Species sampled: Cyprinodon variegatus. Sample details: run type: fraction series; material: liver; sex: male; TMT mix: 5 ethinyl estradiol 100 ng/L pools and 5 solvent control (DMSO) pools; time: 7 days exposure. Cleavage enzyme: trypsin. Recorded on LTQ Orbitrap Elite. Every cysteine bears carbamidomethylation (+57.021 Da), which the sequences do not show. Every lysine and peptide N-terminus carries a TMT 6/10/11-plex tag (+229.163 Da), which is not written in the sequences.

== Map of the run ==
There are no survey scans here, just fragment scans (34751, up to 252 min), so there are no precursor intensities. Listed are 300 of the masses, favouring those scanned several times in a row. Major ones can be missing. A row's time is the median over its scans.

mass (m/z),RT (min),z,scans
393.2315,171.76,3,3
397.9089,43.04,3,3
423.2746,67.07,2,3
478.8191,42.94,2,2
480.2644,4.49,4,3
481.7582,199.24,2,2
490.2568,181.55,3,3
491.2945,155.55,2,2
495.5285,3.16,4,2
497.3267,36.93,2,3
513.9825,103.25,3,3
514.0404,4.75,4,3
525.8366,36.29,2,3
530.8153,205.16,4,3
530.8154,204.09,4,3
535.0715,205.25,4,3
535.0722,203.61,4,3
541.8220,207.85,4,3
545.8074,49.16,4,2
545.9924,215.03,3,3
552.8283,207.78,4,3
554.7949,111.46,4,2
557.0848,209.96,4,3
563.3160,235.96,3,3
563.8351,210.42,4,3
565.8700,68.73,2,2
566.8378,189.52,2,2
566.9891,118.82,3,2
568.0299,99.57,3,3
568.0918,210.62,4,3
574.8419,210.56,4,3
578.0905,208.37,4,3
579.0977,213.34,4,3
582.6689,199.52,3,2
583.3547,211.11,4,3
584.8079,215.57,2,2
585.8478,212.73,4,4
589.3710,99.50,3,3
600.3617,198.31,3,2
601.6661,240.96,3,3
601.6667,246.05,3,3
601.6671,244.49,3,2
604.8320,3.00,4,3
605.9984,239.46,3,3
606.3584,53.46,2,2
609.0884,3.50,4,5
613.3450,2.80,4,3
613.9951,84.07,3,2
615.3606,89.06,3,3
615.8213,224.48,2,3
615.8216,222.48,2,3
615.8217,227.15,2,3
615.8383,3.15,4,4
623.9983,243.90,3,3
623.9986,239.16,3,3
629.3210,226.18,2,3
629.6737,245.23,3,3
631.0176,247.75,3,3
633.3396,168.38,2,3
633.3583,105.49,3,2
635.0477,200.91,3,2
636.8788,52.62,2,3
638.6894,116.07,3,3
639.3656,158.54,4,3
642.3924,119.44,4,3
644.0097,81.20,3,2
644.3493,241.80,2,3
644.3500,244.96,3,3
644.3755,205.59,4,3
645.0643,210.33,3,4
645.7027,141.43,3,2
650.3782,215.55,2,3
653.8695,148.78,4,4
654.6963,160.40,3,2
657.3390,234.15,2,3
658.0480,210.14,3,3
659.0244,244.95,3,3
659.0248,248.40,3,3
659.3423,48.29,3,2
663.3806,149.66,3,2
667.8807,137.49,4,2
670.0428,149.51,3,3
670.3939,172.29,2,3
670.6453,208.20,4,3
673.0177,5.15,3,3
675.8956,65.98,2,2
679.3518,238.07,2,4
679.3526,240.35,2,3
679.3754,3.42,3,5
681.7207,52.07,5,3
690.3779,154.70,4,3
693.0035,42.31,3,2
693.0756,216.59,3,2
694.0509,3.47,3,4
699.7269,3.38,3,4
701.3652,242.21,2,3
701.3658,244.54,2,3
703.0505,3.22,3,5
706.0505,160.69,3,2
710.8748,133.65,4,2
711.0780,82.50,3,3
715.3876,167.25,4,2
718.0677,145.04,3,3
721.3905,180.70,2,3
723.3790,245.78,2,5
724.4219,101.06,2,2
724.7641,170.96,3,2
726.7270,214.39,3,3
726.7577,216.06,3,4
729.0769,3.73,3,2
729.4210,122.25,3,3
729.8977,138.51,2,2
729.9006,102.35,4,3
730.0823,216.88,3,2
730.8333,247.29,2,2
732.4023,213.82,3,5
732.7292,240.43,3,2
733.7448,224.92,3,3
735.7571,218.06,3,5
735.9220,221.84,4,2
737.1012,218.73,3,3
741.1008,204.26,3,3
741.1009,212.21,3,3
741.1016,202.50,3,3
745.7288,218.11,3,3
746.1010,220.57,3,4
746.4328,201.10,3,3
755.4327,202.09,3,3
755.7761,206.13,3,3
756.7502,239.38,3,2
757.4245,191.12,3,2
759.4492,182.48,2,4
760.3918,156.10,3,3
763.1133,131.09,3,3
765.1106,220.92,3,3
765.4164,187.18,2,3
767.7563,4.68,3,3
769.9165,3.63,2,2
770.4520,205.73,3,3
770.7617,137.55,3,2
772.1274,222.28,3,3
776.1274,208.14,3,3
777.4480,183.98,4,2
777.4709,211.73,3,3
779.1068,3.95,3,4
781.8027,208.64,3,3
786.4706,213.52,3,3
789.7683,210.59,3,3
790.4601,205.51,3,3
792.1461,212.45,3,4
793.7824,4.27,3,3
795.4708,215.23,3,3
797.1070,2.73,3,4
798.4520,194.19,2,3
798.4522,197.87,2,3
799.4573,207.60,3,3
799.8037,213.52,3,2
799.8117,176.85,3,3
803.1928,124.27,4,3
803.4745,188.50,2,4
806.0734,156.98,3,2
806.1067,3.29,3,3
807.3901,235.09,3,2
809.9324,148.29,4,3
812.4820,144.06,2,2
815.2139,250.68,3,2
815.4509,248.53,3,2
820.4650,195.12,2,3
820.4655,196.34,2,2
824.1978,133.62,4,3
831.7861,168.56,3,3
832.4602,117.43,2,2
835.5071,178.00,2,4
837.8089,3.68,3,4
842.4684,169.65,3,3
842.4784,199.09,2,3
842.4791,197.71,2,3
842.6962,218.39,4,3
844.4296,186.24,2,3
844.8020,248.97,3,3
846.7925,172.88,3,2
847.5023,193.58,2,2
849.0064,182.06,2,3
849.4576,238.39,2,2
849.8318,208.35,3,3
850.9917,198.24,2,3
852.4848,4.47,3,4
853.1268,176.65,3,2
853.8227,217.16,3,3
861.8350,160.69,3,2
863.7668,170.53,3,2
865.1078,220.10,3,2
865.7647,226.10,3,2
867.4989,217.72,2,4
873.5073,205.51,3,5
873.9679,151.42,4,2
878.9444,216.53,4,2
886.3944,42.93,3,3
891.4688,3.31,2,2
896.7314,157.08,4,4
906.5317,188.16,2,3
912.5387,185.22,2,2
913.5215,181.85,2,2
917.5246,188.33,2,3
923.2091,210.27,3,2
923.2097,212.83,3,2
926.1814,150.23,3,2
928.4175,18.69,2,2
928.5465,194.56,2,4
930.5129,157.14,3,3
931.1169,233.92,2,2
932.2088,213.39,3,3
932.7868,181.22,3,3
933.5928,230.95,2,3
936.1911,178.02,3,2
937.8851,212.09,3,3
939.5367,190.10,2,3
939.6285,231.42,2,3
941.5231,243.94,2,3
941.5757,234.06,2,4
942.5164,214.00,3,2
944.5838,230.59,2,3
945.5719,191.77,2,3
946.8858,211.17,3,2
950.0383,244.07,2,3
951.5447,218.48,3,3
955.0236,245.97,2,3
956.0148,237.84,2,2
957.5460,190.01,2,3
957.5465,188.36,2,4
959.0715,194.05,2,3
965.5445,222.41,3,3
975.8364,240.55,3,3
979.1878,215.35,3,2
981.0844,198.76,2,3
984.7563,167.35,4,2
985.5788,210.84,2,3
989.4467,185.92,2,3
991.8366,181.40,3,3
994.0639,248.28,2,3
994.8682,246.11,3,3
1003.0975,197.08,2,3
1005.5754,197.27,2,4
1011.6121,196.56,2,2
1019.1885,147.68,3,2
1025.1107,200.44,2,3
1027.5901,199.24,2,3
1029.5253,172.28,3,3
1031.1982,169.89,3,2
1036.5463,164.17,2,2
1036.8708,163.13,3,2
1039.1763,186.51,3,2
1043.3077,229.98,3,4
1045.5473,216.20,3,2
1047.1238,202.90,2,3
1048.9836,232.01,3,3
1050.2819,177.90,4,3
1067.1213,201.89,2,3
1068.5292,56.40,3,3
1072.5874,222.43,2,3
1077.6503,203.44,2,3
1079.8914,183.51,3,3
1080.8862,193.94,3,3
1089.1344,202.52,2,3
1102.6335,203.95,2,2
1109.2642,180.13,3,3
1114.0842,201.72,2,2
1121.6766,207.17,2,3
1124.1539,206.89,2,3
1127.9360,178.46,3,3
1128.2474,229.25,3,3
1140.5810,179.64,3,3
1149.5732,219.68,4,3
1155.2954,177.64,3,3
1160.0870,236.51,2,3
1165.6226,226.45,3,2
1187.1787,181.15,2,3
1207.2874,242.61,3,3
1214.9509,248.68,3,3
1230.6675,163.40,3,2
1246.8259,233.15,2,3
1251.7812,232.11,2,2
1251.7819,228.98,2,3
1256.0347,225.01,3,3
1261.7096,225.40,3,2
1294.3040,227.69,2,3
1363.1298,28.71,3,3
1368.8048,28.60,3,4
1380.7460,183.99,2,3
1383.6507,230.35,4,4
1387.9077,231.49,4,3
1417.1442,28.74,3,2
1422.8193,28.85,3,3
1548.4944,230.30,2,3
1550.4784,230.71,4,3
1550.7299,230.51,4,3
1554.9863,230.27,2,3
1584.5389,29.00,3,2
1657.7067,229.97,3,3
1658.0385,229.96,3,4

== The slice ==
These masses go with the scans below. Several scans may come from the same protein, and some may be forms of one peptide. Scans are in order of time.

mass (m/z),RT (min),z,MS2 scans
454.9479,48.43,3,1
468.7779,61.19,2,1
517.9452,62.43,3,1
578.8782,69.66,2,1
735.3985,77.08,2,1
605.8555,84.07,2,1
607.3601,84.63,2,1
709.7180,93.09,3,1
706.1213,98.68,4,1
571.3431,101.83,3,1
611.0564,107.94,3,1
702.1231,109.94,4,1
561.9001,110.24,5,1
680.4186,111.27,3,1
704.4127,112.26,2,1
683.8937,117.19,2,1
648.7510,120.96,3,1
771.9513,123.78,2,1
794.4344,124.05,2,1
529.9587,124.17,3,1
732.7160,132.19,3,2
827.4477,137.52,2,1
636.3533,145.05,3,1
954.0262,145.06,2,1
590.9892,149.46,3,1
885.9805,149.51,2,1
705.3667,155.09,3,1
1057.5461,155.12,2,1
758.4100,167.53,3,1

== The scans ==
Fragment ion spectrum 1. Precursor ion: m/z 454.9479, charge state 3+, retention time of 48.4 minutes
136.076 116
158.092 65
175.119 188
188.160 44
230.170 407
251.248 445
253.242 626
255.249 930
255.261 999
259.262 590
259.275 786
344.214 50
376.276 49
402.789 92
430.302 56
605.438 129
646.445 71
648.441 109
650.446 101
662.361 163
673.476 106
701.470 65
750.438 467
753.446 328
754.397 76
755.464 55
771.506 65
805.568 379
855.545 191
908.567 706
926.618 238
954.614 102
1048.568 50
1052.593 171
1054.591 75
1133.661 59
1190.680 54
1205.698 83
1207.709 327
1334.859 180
Best candidate: NKPGVYAR (0.90)
Source protein: trypsin (A0A3Q2EB49)
Annotated peaks: {"imm Y": 136.076, "y1-NH3": 158.092, "y1": 175.119, "intact tag": 230.170, "b1": 344.214, "y6": 662.361, "a2": 673.476, "b2": 701.470, "b4": 855.545, "a5": 926.618, "b5": 954.614}

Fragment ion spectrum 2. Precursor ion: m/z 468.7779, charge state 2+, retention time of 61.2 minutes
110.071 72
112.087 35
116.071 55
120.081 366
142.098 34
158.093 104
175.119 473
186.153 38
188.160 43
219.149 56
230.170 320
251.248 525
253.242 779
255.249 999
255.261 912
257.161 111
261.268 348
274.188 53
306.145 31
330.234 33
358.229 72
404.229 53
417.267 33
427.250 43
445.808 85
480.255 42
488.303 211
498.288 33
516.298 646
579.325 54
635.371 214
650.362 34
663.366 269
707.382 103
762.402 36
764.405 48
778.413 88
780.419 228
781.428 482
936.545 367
Best candidate: GASAFVR (0.99)
Source protein: Arachidonate 15-lipoxygenase B-like (A0A3Q2GQK1)
Annotated peaks: {"imm R-NH3": 112.087, "imm F": 120.081, "y1-NH3": 158.093, "y1": 175.119, "intact tag": 230.170, "y2-NH3": 257.161, "y2": 274.188, "internal-SAF": 306.145, "a2": 330.234, "b2": 358.229, "y3-NH3": 404.229, "a3": 417.267, "b3-H2O": 427.250, "a4": 488.303, "b4-H2O": 498.288, "b4": 516.298, "y5": 579.325, "a5": 635.371, "y6": 650.362, "b5": 663.366, "precursor": 936.545}

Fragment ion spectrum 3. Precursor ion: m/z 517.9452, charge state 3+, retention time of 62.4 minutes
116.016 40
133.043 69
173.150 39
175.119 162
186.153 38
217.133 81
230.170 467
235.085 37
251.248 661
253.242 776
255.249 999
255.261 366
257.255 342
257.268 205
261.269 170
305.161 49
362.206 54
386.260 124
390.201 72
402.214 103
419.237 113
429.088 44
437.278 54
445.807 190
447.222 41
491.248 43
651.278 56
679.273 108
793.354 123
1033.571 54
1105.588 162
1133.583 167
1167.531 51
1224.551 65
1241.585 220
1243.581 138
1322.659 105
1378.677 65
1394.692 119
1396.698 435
Best candidate: CECPKPFR (0.90)
Source protein: trypsin (A0A3Q2EB49)
Annotated peaks: {"imm C(cam)": 133.043, "y1": 175.119, "intact tag": 230.170, "y2-NH3": 305.161, "a1": 362.206, "b1": 390.201, "y3-NH3": 402.214, "y3": 419.237, "y5++": 437.278, "a2": 491.248, "a3": 651.278, "b3": 679.273, "y6": 1033.571, "a5": 1105.588, "b5": 1133.583}

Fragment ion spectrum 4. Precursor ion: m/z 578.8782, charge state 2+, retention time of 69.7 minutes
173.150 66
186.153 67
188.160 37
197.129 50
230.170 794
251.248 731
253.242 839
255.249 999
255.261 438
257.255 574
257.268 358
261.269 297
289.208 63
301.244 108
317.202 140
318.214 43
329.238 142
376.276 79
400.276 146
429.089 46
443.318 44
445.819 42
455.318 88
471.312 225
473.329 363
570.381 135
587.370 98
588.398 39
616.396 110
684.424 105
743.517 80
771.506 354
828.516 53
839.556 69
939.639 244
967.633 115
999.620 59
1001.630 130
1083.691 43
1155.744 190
Best candidate: VAAVNPK (0.90)
Source protein: Scavenger receptor class B, member 2c (A0A3Q2CKP0)
Annotated peaks: {"intact tag": 230.170, "a1": 301.244, "b1": 329.238, "y1": 376.276, "b2": 400.276, "a3": 443.318, "y2-H2O": 455.318, "b3": 471.312, "y2": 473.329, "b4": 570.381, "y3": 587.370, "b5": 684.424, "y6": 828.516}

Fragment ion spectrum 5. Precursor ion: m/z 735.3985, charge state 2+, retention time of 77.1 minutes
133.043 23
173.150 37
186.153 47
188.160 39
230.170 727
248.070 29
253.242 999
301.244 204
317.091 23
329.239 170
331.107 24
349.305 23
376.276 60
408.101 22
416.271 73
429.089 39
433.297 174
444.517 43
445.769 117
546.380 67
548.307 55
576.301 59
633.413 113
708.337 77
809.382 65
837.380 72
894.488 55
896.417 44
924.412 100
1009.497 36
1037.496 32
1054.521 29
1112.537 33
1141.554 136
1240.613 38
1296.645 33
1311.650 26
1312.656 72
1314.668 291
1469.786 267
Best candidate: VSCCTSLGK (0.99)
Source protein: Arachidonate 15-lipoxygenase B-like (A0A3Q2GQK1)
Annotated peaks: {"imm C(cam)": 133.043, "intact tag": 230.170, "a1": 301.244, "b1": 329.239, "y1": 376.276, "internal-SCC": 408.101, "b2": 416.271, "y2": 433.297, "y3": 546.380, "a3": 548.307, "b3": 576.301, "y4": 633.413, "a5": 809.382, "b5": 837.380, "y6": 894.488, "a6": 896.417, "b6": 924.412, "a7": 1009.497, "b7": 1037.496, "y7": 1054.521, "y8": 1141.554, "precursor": 1469.786}

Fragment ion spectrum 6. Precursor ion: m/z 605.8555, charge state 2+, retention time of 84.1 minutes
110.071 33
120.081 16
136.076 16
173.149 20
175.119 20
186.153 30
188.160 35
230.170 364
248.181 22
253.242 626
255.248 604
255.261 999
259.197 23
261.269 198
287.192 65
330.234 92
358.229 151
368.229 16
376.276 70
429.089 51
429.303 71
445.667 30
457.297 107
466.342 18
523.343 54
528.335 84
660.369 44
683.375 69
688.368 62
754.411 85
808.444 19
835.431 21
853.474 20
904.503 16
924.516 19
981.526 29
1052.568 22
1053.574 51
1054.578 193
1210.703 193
Best candidate: GAVACFK (0.99)
Source protein: Arachidonate 15-lipoxygenase B-like (A0A3Q2GQK1)
Annotated peaks: {"imm F": 120.081, "intact tag": 230.170, "a1": 259.197, "b1": 287.192, "a2": 330.234, "b2": 358.229, "y1": 376.276, "a3": 429.303, "b3": 457.297, "y2": 523.343, "b4": 528.335, "a5": 660.369, "y3": 683.375, "b5": 688.368, "y4": 754.411, "b6": 835.431, "y5": 853.474, "y6": 924.516, "precursor": 1210.703}

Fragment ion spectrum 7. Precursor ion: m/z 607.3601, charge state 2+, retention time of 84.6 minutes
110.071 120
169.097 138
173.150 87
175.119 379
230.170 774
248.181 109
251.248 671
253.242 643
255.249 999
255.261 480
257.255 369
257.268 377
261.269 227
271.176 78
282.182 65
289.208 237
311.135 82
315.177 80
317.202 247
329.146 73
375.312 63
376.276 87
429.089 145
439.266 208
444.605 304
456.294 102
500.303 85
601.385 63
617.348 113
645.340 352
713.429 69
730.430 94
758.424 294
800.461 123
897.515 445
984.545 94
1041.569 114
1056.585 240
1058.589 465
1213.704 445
Best candidate: SPSGSLPALR (0.99)
Source protein: Metaxin (A0A3Q2DYX5)
Annotated peaks: {"y1": 175.119, "intact tag": 230.170, "y2-NH3": 271.176, "internal-LPA": 282.182, "a1": 289.208, "b1": 317.202, "internal-PSGS": 329.146, "y4-NH3": 439.266, "y4": 456.294, "a5": 617.348, "b5": 645.340, "y7": 713.429, "a6": 730.430, "b6": 758.424, "y8": 800.461, "y9": 897.515, "precursor": 1213.704}

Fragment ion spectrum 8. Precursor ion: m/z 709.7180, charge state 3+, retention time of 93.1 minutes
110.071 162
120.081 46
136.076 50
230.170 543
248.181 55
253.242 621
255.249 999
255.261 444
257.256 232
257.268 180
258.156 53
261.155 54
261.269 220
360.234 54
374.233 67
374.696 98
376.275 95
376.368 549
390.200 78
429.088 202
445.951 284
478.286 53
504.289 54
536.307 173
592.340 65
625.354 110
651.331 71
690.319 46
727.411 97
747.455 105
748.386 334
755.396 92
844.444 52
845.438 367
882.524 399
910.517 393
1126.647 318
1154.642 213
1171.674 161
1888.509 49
Best candidate: CKYPFQPPDCK (0.99)
Source protein: trypsin (A0A3Q2EB49)
Annotated peaks: {"imm F": 120.081, "imm Y": 136.076, "intact tag": 230.170, "b2++": 374.233, "y4++": 374.696, "y1": 376.275, "b1": 390.200, "b4++": 504.289, "y2": 536.307, "y3": 651.331, "b2": 747.455, "y4": 748.386, "y5": 845.438, "a3": 882.524, "b3": 910.517, "a5": 1126.647, "b5": 1154.642}

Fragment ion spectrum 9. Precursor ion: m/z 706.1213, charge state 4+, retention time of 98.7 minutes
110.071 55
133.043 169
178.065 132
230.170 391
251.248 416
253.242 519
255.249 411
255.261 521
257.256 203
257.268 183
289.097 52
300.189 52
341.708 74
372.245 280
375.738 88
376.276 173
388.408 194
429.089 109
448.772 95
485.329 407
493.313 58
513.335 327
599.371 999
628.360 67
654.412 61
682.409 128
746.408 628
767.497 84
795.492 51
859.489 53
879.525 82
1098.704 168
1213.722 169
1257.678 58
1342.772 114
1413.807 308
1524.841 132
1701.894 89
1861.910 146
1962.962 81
Best candidate: AALNM(+15.99)LTCCQAEDLKDHK (0.99)
Source protein: C-factor-like (A0A3Q2CLN1)
Annotated peaks: {"imm H": 110.071, "imm C(cam)": 133.043, "intact tag": 230.170, "internal-CQ": 289.097, "b2": 372.245, "y1": 376.276, "b3": 485.329, "y4++": 493.313, "y2": 513.335, "b4": 599.371, "y3": 628.360, "b5-CH4SO": 682.409, "b5": 746.408, "b6-CH4SO": 795.492, "b6": 859.489, "y5": 1098.704, "y6": 1213.722, "y7": 1342.772, "y8": 1413.807, "y9-NH3": 1524.841, "y10": 1701.894, "y11": 1861.910, "y12": 1962.962}

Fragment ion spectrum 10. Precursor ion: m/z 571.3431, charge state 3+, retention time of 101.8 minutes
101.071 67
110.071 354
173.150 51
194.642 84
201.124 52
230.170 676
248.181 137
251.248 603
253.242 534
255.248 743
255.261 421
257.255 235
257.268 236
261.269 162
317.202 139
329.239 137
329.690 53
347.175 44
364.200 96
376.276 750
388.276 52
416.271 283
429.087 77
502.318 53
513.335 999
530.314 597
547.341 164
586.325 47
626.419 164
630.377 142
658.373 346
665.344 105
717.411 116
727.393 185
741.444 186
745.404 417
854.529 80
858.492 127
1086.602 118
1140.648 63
Best candidate: SVNQSLLDLHK (0.99)
Source protein: Ferritin (FTH1, A0A3Q2E8Y3)
Annotated peaks: {"imm Q": 101.071, "imm H": 110.071, "internal-SL": 201.124, "intact tag": 230.170, "b1": 317.202, "y1": 376.276, "a2": 388.276, "b2": 416.271, "a3": 502.318, "y2": 513.335, "b3": 530.314, "y3": 626.419, "a4": 630.377, "b4": 658.373, "a5": 717.411, "b5-H2O": 727.393, "y4": 741.444, "b5": 745.404, "y5": 854.529, "b6": 858.492, "b8": 1086.602}

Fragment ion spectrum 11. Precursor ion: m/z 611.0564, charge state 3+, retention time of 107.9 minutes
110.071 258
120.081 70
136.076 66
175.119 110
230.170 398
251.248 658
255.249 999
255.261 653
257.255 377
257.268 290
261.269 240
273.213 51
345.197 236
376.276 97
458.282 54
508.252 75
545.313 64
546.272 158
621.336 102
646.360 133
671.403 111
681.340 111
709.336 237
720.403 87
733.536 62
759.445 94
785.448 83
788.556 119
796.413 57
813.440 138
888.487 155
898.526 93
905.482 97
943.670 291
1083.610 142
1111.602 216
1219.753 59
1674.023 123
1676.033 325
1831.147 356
Best candidate: DISTLEPLKK (0.85)
Source protein: Acidic leucine-rich nuclear phosphoprotein 32 family member (A0A3Q2FUR7)
Annotated peaks: {"intact tag": 230.170, "b1": 345.197, "y1": 376.276, "b2": 458.282, "b3": 545.313, "b4": 646.360, "y2": 733.536, "b5": 759.445, "b6": 888.487, "y4": 943.670, "precursor": 1831.147}
Probable second peptide in the scan: RPSENLGQVLFGER, charge 3, m/z 611.01; its peaks: y1 175.119, y4 508.252, y5 621.336, y6 720.403, b5 813.440, y8 905.482, b8 1111.602

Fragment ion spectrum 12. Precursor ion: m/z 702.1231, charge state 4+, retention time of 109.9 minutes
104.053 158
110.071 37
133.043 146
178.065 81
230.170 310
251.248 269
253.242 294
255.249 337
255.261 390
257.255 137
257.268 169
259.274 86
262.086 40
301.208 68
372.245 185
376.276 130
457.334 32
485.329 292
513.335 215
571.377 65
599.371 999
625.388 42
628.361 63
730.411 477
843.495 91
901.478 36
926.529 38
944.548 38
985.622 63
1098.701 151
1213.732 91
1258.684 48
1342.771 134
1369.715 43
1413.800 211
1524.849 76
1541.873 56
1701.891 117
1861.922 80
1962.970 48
Compared with scan 9, this peptide measures about 15.99 Da lighter. Shared peaks include that scan's y3, y5, y6, y7, y8, y10, y11 and y12. Shifted by that mass: that scan's b5 to 730.411, b6 to 843.495.
Best candidate: AALNMLTCCQAEDLKDHK (0.99)
Source protein: C-factor-like (A0A3Q2CLN1)
Annotated peaks: {"imm M": 104.053, "imm H": 110.071, "imm C(cam)": 133.043, "intact tag": 230.170, "internal-TC": 262.086, "b1": 301.208, "b2": 372.245, "y1": 376.276, "a3": 457.334, "b3": 485.329, "y2": 513.335, "a4": 571.377, "b4": 599.371, "y3": 628.361, "b5": 730.411, "b6": 843.495, "b7-H2O": 926.529, "b7": 944.548, "y4": 985.622, "y5": 1098.701, "y6": 1213.732, "y7": 1342.771, "y8": 1413.800, "y9-NH3": 1524.849, "y9": 1541.873, "y10": 1701.891, "y11": 1861.922, "y12": 1962.970}

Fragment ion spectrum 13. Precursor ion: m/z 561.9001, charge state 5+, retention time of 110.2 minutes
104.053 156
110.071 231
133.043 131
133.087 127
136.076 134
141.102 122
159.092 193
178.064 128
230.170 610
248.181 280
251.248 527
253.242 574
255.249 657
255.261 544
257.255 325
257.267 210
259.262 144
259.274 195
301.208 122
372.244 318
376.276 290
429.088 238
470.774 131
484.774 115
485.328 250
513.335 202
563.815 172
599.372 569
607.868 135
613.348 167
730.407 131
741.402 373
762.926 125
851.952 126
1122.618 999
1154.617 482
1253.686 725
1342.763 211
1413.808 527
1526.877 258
Same neutral mass as scan 12, in a different charge state and at about the same time. The peaks in common include scan 12's b2, b3, b4, b5, y1, y2, y7 and y8.
Best candidate: AALNMLTCCQAEDLKDHK (0.99)
Source protein: C-factor-like (A0A3Q2CLN1)
Annotated peaks: {"imm M": 104.053, "imm H": 110.071, "imm C(cam)": 133.043, "intact tag": 230.170, "b1": 301.208, "b2": 372.244, "y1": 376.276, "b3": 485.328, "y2": 513.335, "b4": 599.372, "b5": 730.407, "y9-NH3++": 762.926, "y7": 1342.763, "y8": 1413.808}

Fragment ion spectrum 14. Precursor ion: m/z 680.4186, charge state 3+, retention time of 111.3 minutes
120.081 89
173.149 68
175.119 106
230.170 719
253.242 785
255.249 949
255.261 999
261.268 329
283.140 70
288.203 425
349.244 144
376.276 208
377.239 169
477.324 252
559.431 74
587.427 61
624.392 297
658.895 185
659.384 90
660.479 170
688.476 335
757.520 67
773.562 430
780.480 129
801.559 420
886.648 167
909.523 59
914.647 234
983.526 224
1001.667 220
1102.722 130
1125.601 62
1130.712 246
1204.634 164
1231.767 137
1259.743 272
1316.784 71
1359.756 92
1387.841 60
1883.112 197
Best candidate: KTLISEEGVFTK (0.99)
Source protein: Arachidonate 15-lipoxygenase B-like (A0A3Q2GQK1)
Annotated peaks: {"imm F": 120.081, "intact tag": 230.170, "y1": 376.276, "y2": 477.324, "a1": 559.431, "b1": 587.427, "y3": 624.392, "b8++": 658.895, "a2": 660.479, "b2": 688.476, "a3": 773.562, "y5": 780.480, "b3": 801.559, "a4": 886.648, "y6": 909.523, "b4": 914.647, "b5": 1001.667, "a6": 1102.722, "y8": 1125.601, "b6": 1130.712, "b8": 1316.784}

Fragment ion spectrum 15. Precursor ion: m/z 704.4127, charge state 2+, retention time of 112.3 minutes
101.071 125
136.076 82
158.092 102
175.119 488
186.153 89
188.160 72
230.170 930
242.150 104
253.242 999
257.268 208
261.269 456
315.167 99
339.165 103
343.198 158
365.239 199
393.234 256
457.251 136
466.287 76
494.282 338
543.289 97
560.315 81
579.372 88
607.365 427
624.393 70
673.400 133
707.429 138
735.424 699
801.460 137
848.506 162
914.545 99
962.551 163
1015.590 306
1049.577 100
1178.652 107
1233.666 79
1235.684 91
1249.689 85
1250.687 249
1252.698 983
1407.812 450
Best candidate: YTLQINSLAR (0.99)
Source protein: Arachidonate 15-lipoxygenase B-like (A0A3Q2GQK1)
Annotated peaks: {"imm Q": 101.071, "imm Y": 136.076, "y1-NH3": 158.092, "y1": 175.119, "intact tag": 230.170, "internal-LQ": 242.150, "internal-INS": 315.167, "internal-TLQ": 343.198, "a1": 365.239, "b1": 393.234, "a2": 466.287, "b2": 494.282, "y5-NH3": 543.289, "y5": 560.315, "a3": 579.372, "b3": 607.365, "y6": 673.400, "a4": 707.429, "b4": 735.424, "y7": 801.460, "b5": 848.506, "y8": 914.545, "b6": 962.551, "y9": 1015.590, "b7": 1049.577, "precursor": 1407.812}

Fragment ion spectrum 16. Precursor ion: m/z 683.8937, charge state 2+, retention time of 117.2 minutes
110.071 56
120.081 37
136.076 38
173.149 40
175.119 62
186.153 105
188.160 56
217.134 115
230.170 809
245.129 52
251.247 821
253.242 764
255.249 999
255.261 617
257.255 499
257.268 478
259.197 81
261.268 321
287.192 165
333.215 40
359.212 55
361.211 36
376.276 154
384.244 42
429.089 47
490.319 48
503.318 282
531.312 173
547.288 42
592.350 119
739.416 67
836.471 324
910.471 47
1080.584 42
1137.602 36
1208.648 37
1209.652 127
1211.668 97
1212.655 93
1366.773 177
Best candidate: GPFPFSEK (0.99)
Source protein: Clathrin interactor 1a (A0A3Q2CV49)
Annotated peaks: {"imm F": 120.081, "intact tag": 230.170, "a1": 259.197, "b1": 287.192, "y4-H2O++": 361.211, "y1": 376.276, "b2": 384.244, "a3": 503.318, "b3": 531.312, "y3": 592.350, "y4": 739.416, "y5": 836.471, "y7": 1080.584, "precursor": 1366.773}

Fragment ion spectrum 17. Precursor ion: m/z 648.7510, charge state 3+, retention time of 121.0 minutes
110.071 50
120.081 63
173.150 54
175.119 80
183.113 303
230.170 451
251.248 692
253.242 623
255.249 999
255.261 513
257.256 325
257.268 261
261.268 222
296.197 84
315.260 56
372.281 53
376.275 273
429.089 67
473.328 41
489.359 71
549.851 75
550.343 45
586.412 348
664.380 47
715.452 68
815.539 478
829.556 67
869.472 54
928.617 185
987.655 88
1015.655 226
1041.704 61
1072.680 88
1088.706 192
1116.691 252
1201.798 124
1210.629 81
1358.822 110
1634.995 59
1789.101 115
Best candidate: LKDISTLEPLK (0.95)
Source protein: Acidic leucine-rich nuclear phosphoprotein 32 family member (A0A3Q2FUR7)
Annotated peaks: {"intact tag": 230.170, "a1": 315.260, "y1": 376.275, "y2": 489.359, "b6-H2O++": 549.851, "b6-NH3++": 550.343, "y3": 586.412, "y4": 715.452, "b3": 815.539, "b4": 928.617, "a5": 987.655, "b5": 1015.655, "a6": 1088.706, "b6": 1116.691, "b8": 1358.822}

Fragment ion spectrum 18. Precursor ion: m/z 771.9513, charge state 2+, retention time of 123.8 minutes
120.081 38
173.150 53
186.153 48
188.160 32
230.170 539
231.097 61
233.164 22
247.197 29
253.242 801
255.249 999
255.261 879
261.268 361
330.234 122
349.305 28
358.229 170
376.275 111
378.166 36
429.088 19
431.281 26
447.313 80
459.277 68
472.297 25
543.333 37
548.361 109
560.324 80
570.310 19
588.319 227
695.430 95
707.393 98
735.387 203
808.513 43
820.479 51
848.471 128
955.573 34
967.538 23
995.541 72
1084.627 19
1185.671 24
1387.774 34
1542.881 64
Best candidate: QTEFLFTAK (0.99)
Source protein: Arachidonate 15-lipoxygenase B-like (A0A3Q2GQK1)
Annotated peaks: {"imm F": 120.081, "intact tag": 230.170, "a1": 330.234, "b1": 358.229, "y1": 376.275, "internal-TEF": 378.166, "a2": 431.281, "y2": 447.313, "b2": 459.277, "y3": 548.361, "a3": 560.324, "b3-H2O": 570.310, "b3": 588.319, "y4": 695.430, "a4": 707.393, "b4": 735.387, "y5": 808.513, "a5": 820.479, "b5": 848.471, "y6": 955.573, "a6": 967.538, "b6": 995.541, "y7": 1084.627, "y8": 1185.671}

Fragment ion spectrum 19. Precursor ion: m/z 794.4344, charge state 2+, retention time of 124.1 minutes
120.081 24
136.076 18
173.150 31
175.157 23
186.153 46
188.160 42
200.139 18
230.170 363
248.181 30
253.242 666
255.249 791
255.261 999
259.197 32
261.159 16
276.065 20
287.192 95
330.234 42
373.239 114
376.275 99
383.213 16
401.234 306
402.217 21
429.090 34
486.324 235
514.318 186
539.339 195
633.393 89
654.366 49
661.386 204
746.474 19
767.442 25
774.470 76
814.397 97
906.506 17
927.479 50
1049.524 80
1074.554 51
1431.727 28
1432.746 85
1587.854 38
Best candidate: GNIFLCDYK (0.99)
Source protein: Arachidonate 15-lipoxygenase B-like (A0A3Q2GQK1)
Annotated peaks: {"imm F": 120.081, "imm Y": 136.076, "intact tag": 230.170, "a1": 259.197, "b1": 287.192, "a2": 373.239, "y1": 376.275, "b2": 401.234, "a3": 486.324, "b3": 514.318, "y2": 539.339, "a4": 633.393, "y3": 654.366, "b4": 661.386, "a5": 746.474, "b5": 774.470, "y4": 814.397, "y5": 927.479, "b7": 1049.524, "y6": 1074.554, "precursor": 1587.854}

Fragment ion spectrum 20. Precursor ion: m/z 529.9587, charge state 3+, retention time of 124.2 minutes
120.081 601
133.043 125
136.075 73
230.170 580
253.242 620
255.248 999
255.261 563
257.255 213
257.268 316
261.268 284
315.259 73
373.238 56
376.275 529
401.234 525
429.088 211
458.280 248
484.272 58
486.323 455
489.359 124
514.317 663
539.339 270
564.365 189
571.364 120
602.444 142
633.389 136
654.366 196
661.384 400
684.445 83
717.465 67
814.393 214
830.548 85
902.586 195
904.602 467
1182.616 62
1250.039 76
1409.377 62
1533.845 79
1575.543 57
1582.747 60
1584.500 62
Same neutral mass as scan 19, at another charge and at about the same time. Recurring here: scan 19's b2, b3, b4, y1, y2, y3 and y4.
Best candidate: GNIFLCDYK (0.99)
Source protein: Arachidonate 15-lipoxygenase B-like (A0A3Q2GQK1)
Annotated peaks: {"imm F": 120.081, "imm C(cam)": 133.043, "imm Y": 136.075, "intact tag": 230.170, "a2": 373.238, "y1": 376.275, "b2": 401.234, "a3": 486.323, "b3": 514.317, "y2": 539.339, "a4": 633.389, "y3": 654.366, "b4": 661.384, "y4": 814.393}

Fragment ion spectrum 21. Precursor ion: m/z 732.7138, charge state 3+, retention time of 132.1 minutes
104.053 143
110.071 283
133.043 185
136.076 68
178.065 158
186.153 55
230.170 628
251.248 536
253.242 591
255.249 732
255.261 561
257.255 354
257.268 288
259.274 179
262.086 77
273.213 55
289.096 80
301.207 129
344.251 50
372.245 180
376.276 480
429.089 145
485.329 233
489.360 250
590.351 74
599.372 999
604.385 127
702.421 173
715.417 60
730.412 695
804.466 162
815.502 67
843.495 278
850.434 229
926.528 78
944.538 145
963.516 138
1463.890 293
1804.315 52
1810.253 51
Relative to scan 12, the neutral mass is about 609.34 Da lighter. The peaks in common include that scan's b1, b2, b3, b4, b5, b6, b7 and y1. Shifted by that mass: scan 12's y5 to 489.360 (y2 here), y6 to 604.385 (y3 here), y8 to 804.466 (y5 here).
Best candidate: AALNMLTCCQAEDLK (0.99)
Source protein: C-factor-like (A0A3Q2CLN1)
Annotated peaks: {"imm M": 104.053, "imm C(cam)": 133.043, "intact tag": 230.170, "internal-TC": 262.086, "a1": 273.213, "internal-CQ": 289.096, "b1": 301.207, "a2": 344.251, "b2": 372.245, "y1": 376.276, "b3": 485.329, "y2": 489.360, "b4": 599.372, "y3": 604.385, "a5": 702.421, "y4-H2O": 715.417, "b5": 730.412, "y5": 804.466, "a6": 815.502, "b6": 843.495, "b7-H2O": 926.528, "b7": 944.538}

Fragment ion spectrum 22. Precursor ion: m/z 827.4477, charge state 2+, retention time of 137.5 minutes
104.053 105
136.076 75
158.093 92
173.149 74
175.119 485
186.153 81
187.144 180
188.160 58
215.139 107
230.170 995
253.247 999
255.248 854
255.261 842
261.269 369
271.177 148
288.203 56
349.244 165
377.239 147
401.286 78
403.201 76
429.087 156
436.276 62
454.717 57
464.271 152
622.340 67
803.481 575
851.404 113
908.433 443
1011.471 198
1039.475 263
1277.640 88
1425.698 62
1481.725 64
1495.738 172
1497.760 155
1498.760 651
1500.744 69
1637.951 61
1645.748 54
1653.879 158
Best candidate: FSASGGDGMITILR (0.99)
Source protein: Arachidonate 15-lipoxygenase B-like (A0A3Q2GQK1)
Annotated peaks: {"imm M": 104.053, "y1-NH3": 158.093, "y1": 175.119, "intact tag": 230.170, "y2-NH3": 271.177, "y2": 288.203, "a1": 349.244, "b1": 377.239, "y3": 401.286, "internal-GMIT": 403.201, "a2": 436.276, "b2": 464.271, "b4": 622.340, "y7": 803.481, "b7": 851.404, "b8": 908.433, "a9": 1011.471, "b9": 1039.475, "y13": 1277.640, "precursor": 1653.879}

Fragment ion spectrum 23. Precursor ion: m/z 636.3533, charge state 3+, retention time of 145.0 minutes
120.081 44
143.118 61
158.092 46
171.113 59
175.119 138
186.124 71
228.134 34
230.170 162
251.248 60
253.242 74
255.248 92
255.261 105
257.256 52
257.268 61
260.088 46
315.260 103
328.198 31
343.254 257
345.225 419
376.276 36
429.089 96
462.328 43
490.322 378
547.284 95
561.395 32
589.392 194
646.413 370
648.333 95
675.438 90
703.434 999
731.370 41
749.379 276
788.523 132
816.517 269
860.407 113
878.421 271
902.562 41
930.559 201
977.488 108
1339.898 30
Best candidate: LFVGGLNVETTSDGLR (0.99)
Source protein: RRM domain-containing protein (A0A3Q2DX40)
Annotated peaks: {"imm F": 120.081, "internal-GL-CO": 143.118, "y1-NH3": 158.092, "internal-GL": 171.113, "y1": 175.119, "internal-LN": 228.134, "intact tag": 230.170, "internal-SDG": 260.088, "a1": 315.260, "y3-NH3": 328.198, "b1": 343.254, "y3": 345.225, "a2": 462.328, "b2": 490.322, "y5": 547.284, "a3": 561.395, "b3": 589.392, "b4": 646.413, "y6": 648.333, "a5": 675.438, "b5": 703.434, "y7-H2O": 731.370, "y7": 749.379, "a6": 788.523, "b6": 816.517, "y8-H2O": 860.407, "y8": 878.421, "a7": 902.562, "b7": 930.559, "y9": 977.488}

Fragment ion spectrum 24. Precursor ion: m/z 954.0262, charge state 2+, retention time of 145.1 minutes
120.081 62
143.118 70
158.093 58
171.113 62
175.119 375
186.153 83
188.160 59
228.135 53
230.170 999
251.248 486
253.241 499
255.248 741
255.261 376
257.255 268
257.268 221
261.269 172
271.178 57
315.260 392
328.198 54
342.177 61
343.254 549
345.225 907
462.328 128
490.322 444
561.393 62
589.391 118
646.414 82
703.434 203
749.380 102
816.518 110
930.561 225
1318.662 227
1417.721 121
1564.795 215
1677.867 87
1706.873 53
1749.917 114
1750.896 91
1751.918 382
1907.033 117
The same neutral mass as scan 23, at another charge and at about the same time. The peaks in common include that scan's b3, b4, b5, b6, b7, y1, y3 and y7.
Best candidate: LFVGGLNVETTSDGLR (0.99)
Source protein: RRM domain-containing protein (A0A3Q2DX40)
Annotated peaks: {"imm F": 120.081, "internal-GL-CO": 143.118, "y1-NH3": 158.093, "internal-GL": 171.113, "y1": 175.119, "internal-LN": 228.135, "intact tag": 230.170, "y2-NH3": 271.178, "a1": 315.260, "y3-NH3": 328.198, "internal-GGLN": 342.177, "b1": 343.254, "y3": 345.225, "a2": 462.328, "b2": 490.322, "a3": 561.393, "b3": 589.391, "b4": 646.414, "b5": 703.434, "y7": 749.380, "b6": 816.518, "b7": 930.561, "y13": 1318.662, "y14": 1417.721, "y15": 1564.795, "precursor": 1907.033}

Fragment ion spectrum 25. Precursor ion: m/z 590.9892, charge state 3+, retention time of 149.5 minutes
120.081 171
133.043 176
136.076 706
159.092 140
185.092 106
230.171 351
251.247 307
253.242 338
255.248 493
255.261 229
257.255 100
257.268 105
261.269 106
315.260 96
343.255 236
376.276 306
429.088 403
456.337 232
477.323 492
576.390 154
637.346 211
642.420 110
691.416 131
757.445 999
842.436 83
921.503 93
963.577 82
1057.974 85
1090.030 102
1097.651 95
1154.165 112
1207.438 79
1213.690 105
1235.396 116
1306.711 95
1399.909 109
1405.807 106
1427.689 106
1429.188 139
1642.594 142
Best candidate: LLWDYCDVTK (0.99)
Source protein: trypsin (A0A3Q2EB49)
Annotated peaks: {"imm C(cam)": 133.043, "imm Y": 136.076, "imm W": 159.092, "intact tag": 230.171, "a1": 315.260, "b1": 343.255, "y1": 376.276, "b2": 456.337, "y2": 477.323, "y3": 576.390, "b3": 642.420, "y4": 691.416, "b4": 757.445}

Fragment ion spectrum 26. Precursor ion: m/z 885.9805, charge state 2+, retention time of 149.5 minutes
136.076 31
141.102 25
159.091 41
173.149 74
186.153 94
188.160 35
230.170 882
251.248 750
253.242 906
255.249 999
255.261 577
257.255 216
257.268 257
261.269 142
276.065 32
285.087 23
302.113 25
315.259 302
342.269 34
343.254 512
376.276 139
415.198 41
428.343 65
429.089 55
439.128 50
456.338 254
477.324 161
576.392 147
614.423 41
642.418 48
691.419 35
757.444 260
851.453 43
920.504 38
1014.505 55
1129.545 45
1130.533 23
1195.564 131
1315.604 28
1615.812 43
Same neutral mass as scan 25, at another charge and at about the same time. Shared peaks include scan 25's b1, b2, b3, b4, y1, y2, y3 and y4.
Best candidate: LLWDYCDVTK (0.99)
Source protein: trypsin (A0A3Q2EB49)
Annotated peaks: {"imm Y": 136.076, "imm W": 159.091, "intact tag": 230.170, "a1": 315.259, "b1": 343.254, "y1": 376.276, "internal-LWD": 415.198, "a2": 428.343, "internal-DYC": 439.128, "b2": 456.338, "y2": 477.324, "y3": 576.392, "a3": 614.423, "b3": 642.418, "y4": 691.419, "b4": 757.444, "y5": 851.453, "b5": 920.504, "y6": 1014.505, "y7": 1129.545, "b7": 1195.564}

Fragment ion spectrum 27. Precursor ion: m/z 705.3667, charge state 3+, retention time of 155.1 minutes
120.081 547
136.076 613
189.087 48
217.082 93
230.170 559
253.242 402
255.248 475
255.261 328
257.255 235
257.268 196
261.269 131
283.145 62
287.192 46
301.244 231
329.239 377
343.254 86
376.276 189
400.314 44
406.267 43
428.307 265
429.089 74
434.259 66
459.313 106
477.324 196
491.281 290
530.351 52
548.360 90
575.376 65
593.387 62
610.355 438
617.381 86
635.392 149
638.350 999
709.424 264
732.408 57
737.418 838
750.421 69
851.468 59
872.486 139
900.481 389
Best candidate: GFGFVYFTDTDSATK (0.99)
Source protein: RRM domain-containing protein (A0A3Q2DX40)
Annotated peaks: {"imm F": 120.081, "imm Y": 136.076, "internal-TD-CO": 189.087, "internal-TD": 217.082, "intact tag": 230.170, "b1": 287.192, "y1": 376.276, "a2": 406.267, "b2": 434.259, "y2-H2O": 459.313, "y2": 477.324, "b3": 491.281, "y3-H2O": 530.351, "y3": 548.360, "a4": 610.355, "y4-H2O": 617.381, "y4": 635.392, "b4": 638.350, "a5": 709.424, "y5-H2O": 732.408, "b5": 737.418, "y5": 750.421, "y6": 851.468, "a6": 872.486, "b6": 900.481}

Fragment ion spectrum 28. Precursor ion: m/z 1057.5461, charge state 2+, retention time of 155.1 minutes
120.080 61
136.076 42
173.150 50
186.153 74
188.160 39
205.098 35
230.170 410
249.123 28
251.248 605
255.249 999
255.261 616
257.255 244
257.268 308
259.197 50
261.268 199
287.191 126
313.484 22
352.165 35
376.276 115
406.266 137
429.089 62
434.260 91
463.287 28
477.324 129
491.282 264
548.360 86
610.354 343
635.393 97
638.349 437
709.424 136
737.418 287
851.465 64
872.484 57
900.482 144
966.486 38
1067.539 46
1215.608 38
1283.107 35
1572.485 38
The same neutral mass as scan 27, in a different charge state and at about the same time. Shared peaks include scan 27's b4, b5, b6, y1, y2, y3, y4 and y6.
Best candidate: GFGFVYFTDTDSATK (0.99)
Source protein: RRM domain-containing protein (A0A3Q2DX40)
Annotated peaks: {"imm F": 120.080, "imm Y": 136.076, "intact tag": 230.170, "a1": 259.197, "b1": 287.191, "internal-FGF": 352.165, "y1": 376.276, "a2": 406.266, "b2": 434.260, "a3": 463.287, "y2": 477.324, "b3": 491.282, "y3": 548.360, "a4": 610.354, "y4": 635.393, "b4": 638.349, "a5": 709.424, "b5": 737.418, "y6": 851.465, "a6": 872.484, "b6": 900.482, "y7": 966.486, "y8": 1067.539}

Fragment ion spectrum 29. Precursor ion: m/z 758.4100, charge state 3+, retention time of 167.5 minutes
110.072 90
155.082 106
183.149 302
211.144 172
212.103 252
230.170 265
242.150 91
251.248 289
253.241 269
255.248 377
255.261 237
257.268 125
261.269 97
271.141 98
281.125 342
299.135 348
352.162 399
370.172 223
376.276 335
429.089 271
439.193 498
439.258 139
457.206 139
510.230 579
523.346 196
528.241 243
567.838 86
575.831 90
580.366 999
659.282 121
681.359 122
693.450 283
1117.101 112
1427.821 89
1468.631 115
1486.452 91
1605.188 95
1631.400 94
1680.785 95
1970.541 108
Best candidate: unknown

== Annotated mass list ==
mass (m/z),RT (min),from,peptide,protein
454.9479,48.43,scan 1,NKPGVYAR,trypsin (A0A3Q2EB49)
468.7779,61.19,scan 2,GASAFVR,Arachidonate 15-lipoxygenase B-like (A0A3Q2GQK1)
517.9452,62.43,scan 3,CECPKPFR,trypsin (A0A3Q2EB49)
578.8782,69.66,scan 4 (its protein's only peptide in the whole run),VAAVNPK,"Scavenger receptor class B, member 2c (A0A3Q2CKP0) (rests on one peptide)"
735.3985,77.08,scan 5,VSCCTSLGK,Arachidonate 15-lipoxygenase B-like (A0A3Q2GQK1)
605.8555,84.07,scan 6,GAVACFK,Arachidonate 15-lipoxygenase B-like (A0A3Q2GQK1)
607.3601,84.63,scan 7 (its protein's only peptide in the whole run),SPSGSLPALR,Metaxin (A0A3Q2DYX5) (rests on one peptide)
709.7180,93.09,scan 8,CKYPFQPPDCK,trypsin (A0A3Q2EB49)
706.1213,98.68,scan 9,AALNM(+15.99)LTCCQAEDLKDHK,C-factor-like (A0A3Q2CLN1)
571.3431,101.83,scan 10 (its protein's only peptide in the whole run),SVNQSLLDLHK,FTH1 (rests on one peptide)
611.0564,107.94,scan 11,DISTLEPLKK,Acidic leucine-rich nuclear phosphoprotein 32 family member (A0A3Q2FUR7)
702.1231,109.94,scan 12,AALNMLTCCQAEDLKDHK,C-factor-like (A0A3Q2CLN1)
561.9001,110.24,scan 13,AALNMLTCCQAEDLKDHK,C-factor-like (A0A3Q2CLN1)
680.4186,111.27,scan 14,KTLISEEGVFTK,Arachidonate 15-lipoxygenase B-like (A0A3Q2GQK1)
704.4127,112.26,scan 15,YTLQINSLAR,Arachidonate 15-lipoxygenase B-like (A0A3Q2GQK1)
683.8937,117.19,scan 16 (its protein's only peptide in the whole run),GPFPFSEK,Clathrin interactor 1a (A0A3Q2CV49) (rests on one peptide)
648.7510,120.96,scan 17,LKDISTLEPLK,Acidic leucine-rich nuclear phosphoprotein 32 family member (A0A3Q2FUR7)
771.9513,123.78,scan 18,QTEFLFTAK,Arachidonate 15-lipoxygenase B-like (A0A3Q2GQK1)
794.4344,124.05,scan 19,GNIFLCDYK,Arachidonate 15-lipoxygenase B-like (A0A3Q2GQK1)
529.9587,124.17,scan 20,GNIFLCDYK,Arachidonate 15-lipoxygenase B-like (A0A3Q2GQK1)
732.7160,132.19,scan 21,AALNMLTCCQAEDLK,C-factor-like (A0A3Q2CLN1)
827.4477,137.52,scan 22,FSASGGDGMITILR,Arachidonate 15-lipoxygenase B-like (A0A3Q2GQK1)
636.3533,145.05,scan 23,LFVGGLNVETTSDGLR,RRM domain-containing protein (A0A3Q2DX40)
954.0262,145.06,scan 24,LFVGGLNVETTSDGLR,RRM domain-containing protein (A0A3Q2DX40)
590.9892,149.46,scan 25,LLWDYCDVTK,trypsin (A0A3Q2EB49)
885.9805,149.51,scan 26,LLWDYCDVTK,trypsin (A0A3Q2EB49)
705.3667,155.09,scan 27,GFGFVYFTDTDSATK,RRM domain-containing protein (A0A3Q2DX40)
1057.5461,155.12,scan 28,GFGFVYFTDTDSATK,RRM domain-containing protein (A0A3Q2DX40)
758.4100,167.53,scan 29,no label,-

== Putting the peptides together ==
- Scans 1, 3, 8, 25 and 26: 4 peptides of trypsin (A0A3Q2EB49). These scans cover residues 155-162, 196-206, 320-329 and 619-626 of its 642 residues.
- Scans 2, 5, 6, 14, 15, 18, 19, 20 and 22: 8 peptides of Arachidonate 15-lipoxygenase B-like (A0A3Q2GQK1). These scans cover residues 43-65, 178-186, 282-290 and 404-439 of its 672 residues.
- Scans 9, 12, 13 and 21: 2 peptides of C-factor-like (A0A3Q2CLN1). These scans cover residues 38-55 of its 111 residues.
- Scans 11 and 17: 2 peptides of Acidic leucine-rich nuclear phosphoprotein 32 family member (A0A3Q2FUR7). These scans cover residues 100-111 of its 264 residues.
- Scans 23, 24, 27 and 28: 2 peptides of RRM domain-containing protein (A0A3Q2DX40). These scans cover residues 8-23 and 139-153 of its 232 residues.